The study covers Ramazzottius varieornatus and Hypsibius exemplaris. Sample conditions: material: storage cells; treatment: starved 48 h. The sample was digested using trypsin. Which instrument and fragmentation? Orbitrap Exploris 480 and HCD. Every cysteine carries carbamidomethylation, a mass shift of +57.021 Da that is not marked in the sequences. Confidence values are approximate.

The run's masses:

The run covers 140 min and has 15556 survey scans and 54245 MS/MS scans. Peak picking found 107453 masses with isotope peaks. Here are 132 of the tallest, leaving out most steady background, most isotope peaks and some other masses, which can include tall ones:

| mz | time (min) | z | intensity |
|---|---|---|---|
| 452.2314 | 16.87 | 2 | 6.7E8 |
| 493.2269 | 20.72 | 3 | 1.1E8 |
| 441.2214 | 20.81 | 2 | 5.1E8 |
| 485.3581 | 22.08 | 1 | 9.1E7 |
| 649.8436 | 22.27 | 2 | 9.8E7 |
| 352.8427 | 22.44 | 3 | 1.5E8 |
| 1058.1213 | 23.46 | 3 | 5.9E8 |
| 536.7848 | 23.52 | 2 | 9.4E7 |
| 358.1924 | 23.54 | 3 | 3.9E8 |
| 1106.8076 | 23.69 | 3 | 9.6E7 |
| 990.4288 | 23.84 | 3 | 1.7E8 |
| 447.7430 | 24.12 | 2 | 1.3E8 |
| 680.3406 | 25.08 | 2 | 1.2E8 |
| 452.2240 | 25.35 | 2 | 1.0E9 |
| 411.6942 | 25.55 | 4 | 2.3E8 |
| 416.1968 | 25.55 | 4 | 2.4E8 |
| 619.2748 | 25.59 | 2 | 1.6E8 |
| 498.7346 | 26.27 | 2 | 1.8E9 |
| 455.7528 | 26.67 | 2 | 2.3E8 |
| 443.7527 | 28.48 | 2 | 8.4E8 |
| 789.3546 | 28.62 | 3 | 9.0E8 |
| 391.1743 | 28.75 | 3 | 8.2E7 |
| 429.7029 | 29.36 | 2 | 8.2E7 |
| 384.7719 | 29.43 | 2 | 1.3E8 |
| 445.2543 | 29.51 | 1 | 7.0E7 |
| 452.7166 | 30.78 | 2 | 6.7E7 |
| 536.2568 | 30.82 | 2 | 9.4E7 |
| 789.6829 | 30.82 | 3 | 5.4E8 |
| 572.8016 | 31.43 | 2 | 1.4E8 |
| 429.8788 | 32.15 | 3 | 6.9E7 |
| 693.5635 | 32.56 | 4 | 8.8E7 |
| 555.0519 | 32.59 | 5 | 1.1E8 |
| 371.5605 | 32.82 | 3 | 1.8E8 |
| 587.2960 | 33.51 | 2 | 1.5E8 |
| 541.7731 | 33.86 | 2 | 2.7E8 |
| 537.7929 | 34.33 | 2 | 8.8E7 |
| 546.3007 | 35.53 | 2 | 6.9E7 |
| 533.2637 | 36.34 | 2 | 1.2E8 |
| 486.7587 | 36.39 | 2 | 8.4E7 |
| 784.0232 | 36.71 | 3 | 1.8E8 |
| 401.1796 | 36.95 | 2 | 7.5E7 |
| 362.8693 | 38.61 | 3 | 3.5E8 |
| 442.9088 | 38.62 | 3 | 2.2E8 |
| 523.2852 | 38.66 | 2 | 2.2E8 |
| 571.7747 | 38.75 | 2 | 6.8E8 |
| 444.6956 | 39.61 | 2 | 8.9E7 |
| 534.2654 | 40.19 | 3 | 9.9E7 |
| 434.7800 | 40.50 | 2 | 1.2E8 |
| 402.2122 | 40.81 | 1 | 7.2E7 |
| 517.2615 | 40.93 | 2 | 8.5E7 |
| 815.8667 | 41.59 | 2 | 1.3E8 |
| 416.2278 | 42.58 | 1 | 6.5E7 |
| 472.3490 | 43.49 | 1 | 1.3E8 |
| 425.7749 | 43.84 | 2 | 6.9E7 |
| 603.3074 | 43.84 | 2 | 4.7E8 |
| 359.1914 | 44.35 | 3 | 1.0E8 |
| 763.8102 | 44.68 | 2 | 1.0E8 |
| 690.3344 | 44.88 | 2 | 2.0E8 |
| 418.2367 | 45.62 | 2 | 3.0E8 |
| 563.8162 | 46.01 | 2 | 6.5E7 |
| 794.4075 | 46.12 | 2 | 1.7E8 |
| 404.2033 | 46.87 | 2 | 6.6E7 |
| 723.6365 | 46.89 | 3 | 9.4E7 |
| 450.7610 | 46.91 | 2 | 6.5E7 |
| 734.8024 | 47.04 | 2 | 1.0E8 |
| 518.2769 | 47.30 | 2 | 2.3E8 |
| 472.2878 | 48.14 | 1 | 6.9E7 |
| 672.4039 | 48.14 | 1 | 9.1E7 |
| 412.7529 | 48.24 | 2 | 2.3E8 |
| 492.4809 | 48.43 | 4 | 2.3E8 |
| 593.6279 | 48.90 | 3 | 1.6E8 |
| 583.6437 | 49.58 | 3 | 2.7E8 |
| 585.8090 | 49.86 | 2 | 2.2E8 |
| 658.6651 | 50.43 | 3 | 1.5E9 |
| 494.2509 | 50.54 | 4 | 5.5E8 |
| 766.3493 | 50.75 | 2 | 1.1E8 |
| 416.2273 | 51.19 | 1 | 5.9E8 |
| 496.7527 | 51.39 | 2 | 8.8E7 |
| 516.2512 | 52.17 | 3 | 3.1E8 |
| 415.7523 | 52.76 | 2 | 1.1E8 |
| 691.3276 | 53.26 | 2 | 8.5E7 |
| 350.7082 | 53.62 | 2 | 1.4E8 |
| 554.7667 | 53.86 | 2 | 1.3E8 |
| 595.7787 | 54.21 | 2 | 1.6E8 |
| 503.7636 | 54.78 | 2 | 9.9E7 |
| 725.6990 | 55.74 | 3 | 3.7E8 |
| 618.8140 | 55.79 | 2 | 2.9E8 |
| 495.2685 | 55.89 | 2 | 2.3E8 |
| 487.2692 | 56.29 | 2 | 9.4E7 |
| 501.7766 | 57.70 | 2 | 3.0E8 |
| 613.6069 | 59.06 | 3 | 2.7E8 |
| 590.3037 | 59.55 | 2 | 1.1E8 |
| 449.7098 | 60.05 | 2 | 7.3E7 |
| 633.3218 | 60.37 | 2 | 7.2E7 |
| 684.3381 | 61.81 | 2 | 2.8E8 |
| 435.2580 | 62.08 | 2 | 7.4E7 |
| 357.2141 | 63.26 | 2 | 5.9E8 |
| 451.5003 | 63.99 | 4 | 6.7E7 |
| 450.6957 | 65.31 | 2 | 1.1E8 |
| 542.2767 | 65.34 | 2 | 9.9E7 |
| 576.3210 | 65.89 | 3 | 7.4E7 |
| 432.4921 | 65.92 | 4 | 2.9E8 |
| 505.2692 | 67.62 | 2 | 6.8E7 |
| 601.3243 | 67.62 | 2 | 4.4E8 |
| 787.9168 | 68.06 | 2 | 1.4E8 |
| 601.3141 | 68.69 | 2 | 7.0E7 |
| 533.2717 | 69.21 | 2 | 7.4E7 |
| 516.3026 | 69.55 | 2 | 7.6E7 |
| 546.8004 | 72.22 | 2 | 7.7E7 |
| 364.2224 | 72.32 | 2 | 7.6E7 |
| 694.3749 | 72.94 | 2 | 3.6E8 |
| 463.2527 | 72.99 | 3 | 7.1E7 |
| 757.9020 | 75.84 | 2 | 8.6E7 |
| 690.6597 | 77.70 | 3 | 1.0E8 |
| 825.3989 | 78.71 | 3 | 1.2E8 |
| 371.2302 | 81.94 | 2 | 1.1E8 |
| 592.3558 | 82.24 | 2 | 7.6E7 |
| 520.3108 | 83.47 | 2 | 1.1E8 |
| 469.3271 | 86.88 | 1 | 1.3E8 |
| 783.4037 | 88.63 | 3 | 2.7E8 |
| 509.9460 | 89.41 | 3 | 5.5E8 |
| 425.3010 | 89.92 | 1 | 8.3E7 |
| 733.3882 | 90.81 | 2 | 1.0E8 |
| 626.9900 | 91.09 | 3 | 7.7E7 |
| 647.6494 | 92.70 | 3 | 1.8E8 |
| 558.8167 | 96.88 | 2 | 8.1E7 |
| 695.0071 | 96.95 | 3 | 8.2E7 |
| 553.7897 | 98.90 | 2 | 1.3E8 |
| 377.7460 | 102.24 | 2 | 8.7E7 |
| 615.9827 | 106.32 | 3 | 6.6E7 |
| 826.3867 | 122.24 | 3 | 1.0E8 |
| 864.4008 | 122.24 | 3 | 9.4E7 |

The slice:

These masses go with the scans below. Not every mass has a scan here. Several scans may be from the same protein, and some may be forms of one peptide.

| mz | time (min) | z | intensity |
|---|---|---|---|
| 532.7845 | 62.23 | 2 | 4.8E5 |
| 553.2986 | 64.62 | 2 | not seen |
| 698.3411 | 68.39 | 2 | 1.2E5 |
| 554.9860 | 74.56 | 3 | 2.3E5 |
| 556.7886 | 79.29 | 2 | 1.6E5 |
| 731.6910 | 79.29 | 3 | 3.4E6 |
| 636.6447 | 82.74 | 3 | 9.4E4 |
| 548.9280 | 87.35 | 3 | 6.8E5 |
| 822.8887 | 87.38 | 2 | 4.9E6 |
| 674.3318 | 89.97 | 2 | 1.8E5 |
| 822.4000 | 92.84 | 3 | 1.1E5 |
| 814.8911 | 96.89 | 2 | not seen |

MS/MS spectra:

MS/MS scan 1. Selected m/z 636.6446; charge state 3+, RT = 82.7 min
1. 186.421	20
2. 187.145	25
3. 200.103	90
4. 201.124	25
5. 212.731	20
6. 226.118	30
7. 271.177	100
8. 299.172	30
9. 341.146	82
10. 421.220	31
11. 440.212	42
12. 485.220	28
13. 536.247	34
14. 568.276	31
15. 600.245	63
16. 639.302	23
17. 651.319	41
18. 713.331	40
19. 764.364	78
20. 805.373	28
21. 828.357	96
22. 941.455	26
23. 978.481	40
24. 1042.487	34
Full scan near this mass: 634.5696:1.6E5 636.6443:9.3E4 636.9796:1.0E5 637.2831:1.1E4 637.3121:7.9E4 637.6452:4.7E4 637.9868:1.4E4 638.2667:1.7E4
Annotation: y3 = 485.220 | y4 = 600.245 | y5 = 713.331 | y6 = 828.357 | y8 = 1042.487 | y13^2 = 805.373 | b3 = 200.103 | b4 = 299.172 | y3-CH4SO = 421.220 | y4-CH4SO = 536.247 | y6-CH4SO = 764.364 | a4 = 271.177 | int PQ = 226.118 | int PQD = 341.146 | int VPQD = 440.212 | int PQDVQ = 568.276
Best hit: AAGVPQDVQTLDIDYM(+15.99)R (high)
From: P-type domain-containing protein (RvY_13049-1, A0A1D1VV50)

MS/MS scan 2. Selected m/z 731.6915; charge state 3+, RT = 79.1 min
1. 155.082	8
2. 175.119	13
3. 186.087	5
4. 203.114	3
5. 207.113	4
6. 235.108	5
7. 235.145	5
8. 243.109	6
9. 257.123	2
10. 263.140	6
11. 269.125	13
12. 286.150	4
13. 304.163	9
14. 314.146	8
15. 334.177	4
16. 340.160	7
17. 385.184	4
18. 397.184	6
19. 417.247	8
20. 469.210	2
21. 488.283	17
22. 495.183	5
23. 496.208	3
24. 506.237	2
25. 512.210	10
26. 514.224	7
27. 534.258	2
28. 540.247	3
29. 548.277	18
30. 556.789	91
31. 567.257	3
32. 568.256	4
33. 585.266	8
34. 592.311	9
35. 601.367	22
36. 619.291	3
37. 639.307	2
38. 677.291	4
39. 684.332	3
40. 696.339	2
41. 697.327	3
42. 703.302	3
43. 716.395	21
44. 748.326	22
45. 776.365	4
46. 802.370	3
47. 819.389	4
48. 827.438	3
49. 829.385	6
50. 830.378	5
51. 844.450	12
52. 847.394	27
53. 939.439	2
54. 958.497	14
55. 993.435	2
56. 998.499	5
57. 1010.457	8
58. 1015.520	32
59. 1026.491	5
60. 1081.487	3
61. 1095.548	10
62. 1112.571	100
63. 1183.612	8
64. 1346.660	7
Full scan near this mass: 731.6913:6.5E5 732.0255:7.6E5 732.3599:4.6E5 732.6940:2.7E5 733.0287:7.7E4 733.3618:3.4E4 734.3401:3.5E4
Annotation: y1 = 175.119 | y2 = 304.163 | y3 = 417.247 | y4 = 488.283 | y5 = 601.367 | y6 = 716.395 | y7 = 844.450 | y8 = 958.497 | y9 = 1015.520 | y10 = 1112.571 | y10^2 = 556.789 | y11 = 1183.612 | y11^2 = 592.311 | y12 = 1346.660 | b3 = 186.087 | b4 = 314.146 | b5 = 385.184 | b6 = 514.224 | b7 = 585.266 | b8 = 748.326 | b9 = 847.394 | b10 = 1010.457 | b11 = 1081.487 | y2-H2O = 286.150 | y9-NH3 = 998.499 | y10-NH3 = 1095.548 | y10-NH3^2 = 548.277 | b7-H2O = 567.257 | b9-H2O = 829.385 | b10-NH3 = 993.435 | int PG = 155.082 | int AY-CO = 207.113 | int AY = 235.108 | int YV-CO = 235.145 | int NQ = 243.109 | int GQA = 257.123 | int YV = 263.140 | int PGN = 269.125 | int AYV = 334.177 | int APGN = 340.160 | int PGNQ = 397.184 | int PGNQD = 512.210
Best hit: AGGQAEAYVYAPGNQDLAIER (high)
From: Polysaccharide lyase 14 domain-containing protein (RvY_19358-1, A0A1D1W960)

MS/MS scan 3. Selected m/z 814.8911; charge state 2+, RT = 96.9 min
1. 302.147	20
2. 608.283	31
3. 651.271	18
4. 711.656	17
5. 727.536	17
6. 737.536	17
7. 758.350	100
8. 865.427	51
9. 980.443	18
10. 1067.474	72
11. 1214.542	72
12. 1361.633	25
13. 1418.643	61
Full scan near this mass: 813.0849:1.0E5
Annotation: y6 = 608.283 | y9 = 865.427 | y10 = 980.443 | y11 = 1067.474 | y12 = 1214.542 | y13 = 1361.633 | y14 = 1418.643 | y15^2 = 758.350
Best hit: IPGFFSDGSIGTSMGR (high)
From: Polysaccharide lyase 14 domain-containing protein (RvY_19358-1, A0A1D1W960)

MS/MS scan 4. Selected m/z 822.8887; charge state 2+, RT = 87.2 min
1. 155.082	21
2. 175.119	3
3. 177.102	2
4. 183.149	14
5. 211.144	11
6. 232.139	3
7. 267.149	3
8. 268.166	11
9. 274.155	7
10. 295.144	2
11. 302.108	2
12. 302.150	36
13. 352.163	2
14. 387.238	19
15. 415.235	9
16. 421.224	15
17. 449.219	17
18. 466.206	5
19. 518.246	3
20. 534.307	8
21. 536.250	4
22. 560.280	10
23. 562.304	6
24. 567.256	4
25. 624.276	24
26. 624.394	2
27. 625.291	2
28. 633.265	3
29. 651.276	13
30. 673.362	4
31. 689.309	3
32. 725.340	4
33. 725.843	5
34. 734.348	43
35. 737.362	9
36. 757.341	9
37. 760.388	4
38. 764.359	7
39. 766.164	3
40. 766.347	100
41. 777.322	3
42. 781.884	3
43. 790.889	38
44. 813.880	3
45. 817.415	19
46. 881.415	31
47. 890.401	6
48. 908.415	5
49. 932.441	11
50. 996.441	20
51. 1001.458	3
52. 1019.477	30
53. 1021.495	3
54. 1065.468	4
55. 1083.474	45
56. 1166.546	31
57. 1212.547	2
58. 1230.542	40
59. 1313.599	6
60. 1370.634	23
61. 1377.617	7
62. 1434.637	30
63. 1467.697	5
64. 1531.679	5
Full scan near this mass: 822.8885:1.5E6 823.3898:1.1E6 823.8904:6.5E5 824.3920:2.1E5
Against scan 3, this peptide measures about 16.00 Da heavier. Shifted by that mass: scan 3's y6 to 624.276, y9 to 881.415, y10 to 996.441, y11 to 1083.474, y12 to 1230.542.
Annotation: y1 = 175.119 | y2 = 232.139 | y4 = 466.206 | y5 = 567.256 | y6 = 624.276 | y7 = 737.362 | y9 = 881.415 | y10 = 996.441 | y11 = 1083.474 | y12 = 1230.542 | y13 = 1377.617 | y13^2 = 689.309 | y14 = 1434.637 | y15 = 1531.679 | y15^2 = 766.347 | b2 = 211.144 | b3 = 268.166 | b4 = 415.235 | b5 = 562.304 | b7 = 764.359 | b9 = 908.415 | b10 = 1021.495 | y6-CH4SO = 560.280 | y7-CH4SO = 673.362 | y9-CH4SO = 817.415 | y10-CH4SO = 932.441 | y11-CH4SO = 1019.477 | y11-H2O = 1065.468 | y12-CH4SO = 1166.546 | y14-CH4SO = 1370.634 | y15-CH4SO^2 = 734.348 | y15-H2O^2 = 757.341 | b9-H2O = 890.401 | a2 = 183.149 | a4 = 387.238 | a5 = 534.307 | prec-CH4SO^2 = 790.889 | prec-H2O^2 = 813.880 | int PG = 155.082 | int FF-CO = 267.149 | int FF = 295.144 | int PGF = 302.150 | int GFF = 352.163 | int PGFF = 449.219 | int PGFFS = 536.250 | int PGFFSD = 651.276
Best hit: IPGFFSDGSIGTSM(+15.99)GR (high)
From: Polysaccharide lyase 14 domain-containing protein (RvY_19358-1, A0A1D1W960)

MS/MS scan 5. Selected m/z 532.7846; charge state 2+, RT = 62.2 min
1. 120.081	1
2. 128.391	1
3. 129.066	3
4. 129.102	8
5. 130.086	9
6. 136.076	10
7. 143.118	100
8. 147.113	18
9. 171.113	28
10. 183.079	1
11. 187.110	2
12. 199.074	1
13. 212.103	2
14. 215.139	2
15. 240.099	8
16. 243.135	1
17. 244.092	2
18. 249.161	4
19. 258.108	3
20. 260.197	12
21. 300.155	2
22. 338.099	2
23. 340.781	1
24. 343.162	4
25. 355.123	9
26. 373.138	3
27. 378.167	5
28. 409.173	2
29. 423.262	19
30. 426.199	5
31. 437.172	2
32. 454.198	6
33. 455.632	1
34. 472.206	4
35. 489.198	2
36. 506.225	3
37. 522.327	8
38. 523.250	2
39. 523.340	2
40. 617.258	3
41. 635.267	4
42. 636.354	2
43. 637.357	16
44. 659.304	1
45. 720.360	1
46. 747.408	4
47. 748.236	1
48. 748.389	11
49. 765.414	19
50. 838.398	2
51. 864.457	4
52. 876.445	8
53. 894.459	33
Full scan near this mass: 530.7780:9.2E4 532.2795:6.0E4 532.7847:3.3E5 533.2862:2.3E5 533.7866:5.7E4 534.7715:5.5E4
Annotation: y1 = 147.113 | y2 = 260.197 | y3 = 423.262 | y4 = 522.327 | y5 = 637.357 | y6 = 765.414 | y7 = 894.459 | b2 = 171.113 | b3 = 300.155 | y1-H2O = 129.102 | y1-NH3 = 130.086 | y6-H2O = 747.408 | y6-NH3 = 748.389 | y7-H2O = 876.445 | a2 = 143.118 | int LE-CO = 215.139 | int EQ-H2O = 240.099 | int LE = 243.135 | int QD = 244.092 | int EQ = 258.108 | int QDV = 343.162 | int EQD-H2O = 355.123 | int EQD = 373.138 | int DVY = 378.167 | int EQDV = 472.206 | int QDVY = 506.225 | imm Y = 136.076
Best hit: GLEQDVYIK (high)
From: P-type domain-containing protein (RvY_13049-1, A0A1D1VV50)

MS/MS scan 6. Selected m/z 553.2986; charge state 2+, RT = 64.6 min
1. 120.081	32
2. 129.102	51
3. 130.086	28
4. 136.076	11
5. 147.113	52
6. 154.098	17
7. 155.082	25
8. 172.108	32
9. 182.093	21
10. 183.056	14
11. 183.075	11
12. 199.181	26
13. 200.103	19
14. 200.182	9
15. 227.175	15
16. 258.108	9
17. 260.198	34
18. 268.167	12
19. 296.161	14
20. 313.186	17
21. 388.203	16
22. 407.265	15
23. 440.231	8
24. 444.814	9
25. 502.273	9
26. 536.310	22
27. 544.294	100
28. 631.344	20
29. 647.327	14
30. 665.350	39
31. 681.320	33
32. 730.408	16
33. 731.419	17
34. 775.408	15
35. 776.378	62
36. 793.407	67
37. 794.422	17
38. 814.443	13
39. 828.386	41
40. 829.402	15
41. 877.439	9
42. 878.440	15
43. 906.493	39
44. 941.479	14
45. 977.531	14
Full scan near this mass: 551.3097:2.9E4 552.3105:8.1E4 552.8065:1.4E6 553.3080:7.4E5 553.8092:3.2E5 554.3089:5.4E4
Annotation: y1 = 147.113 | y2 = 260.198 | y3 = 407.265 | y4 = 536.310 | y5 = 665.350 | y6 = 793.407 | y7 = 906.493 | y8 = 977.531 | b2 = 200.103 | b3 = 313.186 | y1-H2O = 129.102 | y1-NH3 = 130.086 | y6-NH3 = 776.378 | y6-H2O^2 = 388.203 | b2-H2O = 182.093 | b2-NH3 = 183.075 | b3-NH3 = 296.161 | b6-H2O = 681.320 | b7-H2O = 828.386 | b8-H2O = 941.479 | a2 = 172.108 | prec-H2O^2 = 544.294 | int QE = 258.108 | imm F = 120.081
Best hit: QAIQEEFLK (high)
From: PAT complex subunit CCDC47 (RvY_14291-1, A0A1D1VQR8)

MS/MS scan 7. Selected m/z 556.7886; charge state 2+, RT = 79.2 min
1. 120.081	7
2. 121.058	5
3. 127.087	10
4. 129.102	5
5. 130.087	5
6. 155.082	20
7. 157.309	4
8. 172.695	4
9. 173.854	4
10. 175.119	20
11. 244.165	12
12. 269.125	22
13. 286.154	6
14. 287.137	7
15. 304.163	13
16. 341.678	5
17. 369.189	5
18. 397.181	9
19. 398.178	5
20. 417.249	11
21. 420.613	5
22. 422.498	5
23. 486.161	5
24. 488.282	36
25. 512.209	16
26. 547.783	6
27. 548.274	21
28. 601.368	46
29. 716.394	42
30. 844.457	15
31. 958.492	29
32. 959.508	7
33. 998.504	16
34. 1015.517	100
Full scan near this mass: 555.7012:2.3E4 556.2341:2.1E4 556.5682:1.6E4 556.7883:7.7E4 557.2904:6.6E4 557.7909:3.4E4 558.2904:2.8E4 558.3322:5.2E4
Compared with scan 2, the neutral mass is about 1080.49 Da lighter. The two peak together, so the shorter may have broken off the longer in the ion source. The peaks in common include that scan's y2, y3, y4, y5, y6, y7, y8 and y9.
Annotation: y1 = 175.119 | y2 = 304.163 | y3 = 417.249 | y4 = 488.282 | y5 = 601.368 | y6 = 716.394 | y7 = 844.457 | y8 = 958.492 | y9 = 1015.517 | b2 = 155.082 | b3 = 269.125 | b4 = 397.181 | b5 = 512.209 | y2-H2O = 286.154 | y2-NH3 = 287.137 | y9-NH3 = 998.504 | a2 = 127.087 | a4 = 369.189 | prec-H2O^2 = 547.783 | prec-NH3^2 = 548.274
Best hit: PGNQDLAIER (high)
From: Polysaccharide lyase 14 domain-containing protein (RvY_19358-1, A0A1D1W960)

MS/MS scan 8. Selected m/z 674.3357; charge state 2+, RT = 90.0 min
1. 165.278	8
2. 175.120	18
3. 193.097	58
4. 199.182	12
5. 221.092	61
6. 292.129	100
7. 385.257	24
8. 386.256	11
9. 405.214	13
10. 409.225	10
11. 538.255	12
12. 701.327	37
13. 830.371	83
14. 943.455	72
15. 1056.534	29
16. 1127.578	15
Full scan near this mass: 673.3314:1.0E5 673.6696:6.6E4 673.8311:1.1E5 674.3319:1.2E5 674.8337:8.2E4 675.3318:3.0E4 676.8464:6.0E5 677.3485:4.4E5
Annotation: y1 = 175.120 | y3 = 409.225 | y4 = 538.255 | y5 = 701.327 | y6 = 830.371 | y7 = 943.455 | y8 = 1056.534 | y9 = 1127.578 | b2 = 221.092 | b3 = 292.129 | b4 = 405.214 | a2 = 193.097
Best hit: GYALIEYESFR (high)
From: RNA-binding protein 8A (RvY_09312-1, A0A1D1VB49)

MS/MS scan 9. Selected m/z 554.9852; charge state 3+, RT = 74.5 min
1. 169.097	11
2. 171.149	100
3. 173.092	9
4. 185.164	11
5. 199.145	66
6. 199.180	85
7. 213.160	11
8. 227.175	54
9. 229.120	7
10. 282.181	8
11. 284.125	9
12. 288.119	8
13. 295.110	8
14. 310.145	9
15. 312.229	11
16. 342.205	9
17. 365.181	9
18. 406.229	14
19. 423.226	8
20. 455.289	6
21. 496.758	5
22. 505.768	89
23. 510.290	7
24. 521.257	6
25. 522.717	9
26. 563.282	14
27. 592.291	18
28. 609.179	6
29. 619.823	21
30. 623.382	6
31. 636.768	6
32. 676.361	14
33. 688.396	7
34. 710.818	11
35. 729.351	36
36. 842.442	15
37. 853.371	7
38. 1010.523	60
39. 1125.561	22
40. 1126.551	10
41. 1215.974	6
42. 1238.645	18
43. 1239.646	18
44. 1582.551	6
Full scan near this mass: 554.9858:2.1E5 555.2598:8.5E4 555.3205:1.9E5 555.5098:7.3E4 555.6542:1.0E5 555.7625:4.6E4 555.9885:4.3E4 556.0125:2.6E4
Annotation: y4 = 406.229 | y5 = 521.257 | y6 = 592.291 | y7 = 729.351 | y7^2 = 365.181 | y8 = 842.442 | y10 = 1010.523 | y10^2 = 505.768 | y11 = 1125.561 | y11^2 = 563.282 | y12 = 1238.645 | y12^2 = 619.823 | y13^2 = 676.361 | b2 = 199.145 | b3 = 312.229 | y10-H2O^2 = 496.758 | a2 = 171.149 | int PA = 169.097 | int AT = 173.092 | int VI-CO = 185.164 | int II-CO = 199.180 | int VI = 213.160 | int II = 227.175 | int LD = 229.120 | int PAI = 282.181 | int DPA = 284.125 | int ILD = 342.205 | int IILD = 455.289 | y12+i = 1239.646
Best hit: VVIILDPAIHADSATK (high)
From: P-type domain-containing protein (RvY_13049-1, A0A1D1VV50)

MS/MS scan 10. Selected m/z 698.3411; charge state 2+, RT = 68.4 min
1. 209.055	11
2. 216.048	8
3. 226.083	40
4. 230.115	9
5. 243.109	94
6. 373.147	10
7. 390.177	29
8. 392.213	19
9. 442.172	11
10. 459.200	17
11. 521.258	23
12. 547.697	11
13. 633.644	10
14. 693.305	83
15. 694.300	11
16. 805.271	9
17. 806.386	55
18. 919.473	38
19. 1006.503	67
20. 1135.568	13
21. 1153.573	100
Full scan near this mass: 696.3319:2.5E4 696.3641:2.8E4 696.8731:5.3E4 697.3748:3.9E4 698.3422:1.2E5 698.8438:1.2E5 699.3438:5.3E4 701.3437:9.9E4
Annotation: y4 = 392.213 | y5 = 521.258 | y7 = 693.305 | y8 = 806.386 | y9 = 919.473 | y10 = 1006.503 | y11 = 1153.573 | b2 = 243.109 | b3 = 390.177 | y11-H2O = 1135.568 | b2-NH3 = 226.083 | b3-NH3 = 373.147 | b4-H2O = 459.200
Best hit: NQFSLIGDEGTSK (high)
From: PAT complex subunit CCDC47 (RvY_14291-1, A0A1D1VQR8)

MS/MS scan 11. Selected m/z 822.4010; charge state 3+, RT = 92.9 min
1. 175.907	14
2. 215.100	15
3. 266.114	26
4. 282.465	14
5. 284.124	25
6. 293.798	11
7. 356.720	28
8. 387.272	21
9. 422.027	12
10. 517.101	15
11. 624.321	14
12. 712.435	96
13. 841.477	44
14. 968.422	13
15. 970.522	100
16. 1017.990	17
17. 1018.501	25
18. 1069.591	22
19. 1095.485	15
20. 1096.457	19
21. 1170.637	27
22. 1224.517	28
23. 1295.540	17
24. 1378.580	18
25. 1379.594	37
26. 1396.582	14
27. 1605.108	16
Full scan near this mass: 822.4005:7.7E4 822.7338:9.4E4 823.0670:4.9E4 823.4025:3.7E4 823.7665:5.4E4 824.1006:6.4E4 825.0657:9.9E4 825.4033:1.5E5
Annotation: y3 = 387.272 | y6 = 712.435 | y6^2 = 356.720 | y7 = 841.477 | y8 = 970.522 | y9 = 1069.591 | y10 = 1170.637 | y19^2 = 1017.990 | b2 = 215.100 | b11 = 1095.485 | b12 = 1224.517 | b13 = 1295.540 | b14 = 1396.582 | b3-H2O = 284.124 | b14-H2O = 1378.580 | b14-NH3 = 1379.594
Best hit: (+42.01)-ATSEGAGDHVQEATVEEPLDLVR (fairly high)
From: U6 snRNA-associated Sm-like protein LSm3 (RvY_09904-1, A0A1D1VAY8)

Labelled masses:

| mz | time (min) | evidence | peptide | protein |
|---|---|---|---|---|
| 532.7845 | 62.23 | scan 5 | GLEQDVYIK | P-type domain-containing protein (A0A1D1VV50) |
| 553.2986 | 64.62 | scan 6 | QAIQEEFLK | PAT complex subunit CCDC47 (A0A1D1VQR8) |
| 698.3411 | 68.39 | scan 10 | NQFSLIGDEGTSK | PAT complex subunit CCDC47 (A0A1D1VQR8) |
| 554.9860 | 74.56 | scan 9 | VVIILDPAIHADSATK | P-type domain-containing protein (A0A1D1VV50) |
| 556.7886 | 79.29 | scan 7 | PGNQDLAIER | Polysaccharide lyase 14 domain-containing protein (A0A1D1W960) |
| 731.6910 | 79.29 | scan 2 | AGGQAEAYVYAPGNQDLAIER | Polysaccharide lyase 14 domain-containing protein (A0A1D1W960) |
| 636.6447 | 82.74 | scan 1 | AAGVPQDVQTLDIDYM(+15.99)R | P-type domain-containing protein (A0A1D1VV50) |
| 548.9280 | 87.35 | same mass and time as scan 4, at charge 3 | IPGFFSDGSIGTSM(+15.99)GR | Polysaccharide lyase 14 domain-containing protein (A0A1D1W960) |
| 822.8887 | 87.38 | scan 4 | IPGFFSDGSIGTSM(+15.99)GR | Polysaccharide lyase 14 domain-containing protein (A0A1D1W960) |
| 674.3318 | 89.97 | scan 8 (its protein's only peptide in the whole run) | GYALIEYESFR | RNA-binding protein 8A (A0A1D1VB49) (rests on one peptide) |
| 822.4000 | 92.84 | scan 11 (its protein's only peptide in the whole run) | (+42.01)-ATSEGAGDHVQEATVEEPLDLVR | U6 snRNA-associated Sm-like protein LSm3 (A0A1D1VAY8) (rests on one peptide) |
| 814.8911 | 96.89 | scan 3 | IPGFFSDGSIGTSMGR | Polysaccharide lyase 14 domain-containing protein (A0A1D1W960) |

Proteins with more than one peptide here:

- Scans 1, 5 and 9: 3 peptides of P-type domain-containing protein (RvY_13049-1, A0A1D1VV50). These scans cover residues 375-391, 420-435 and 448-456 of its 972 residues.
- Scans 2, 3, 4 and 7: 3 peptides of Polysaccharide lyase 14 domain-containing protein (RvY_19358-1, A0A1D1W960). These scans cover residues 4-40 of its 132 residues.
- Scans 6 and 10: 2 peptides of PAT complex subunit CCDC47 (RvY_14291-1, A0A1D1VQR8). These scans cover residues 206-218 and 450-458 of its 519 residues.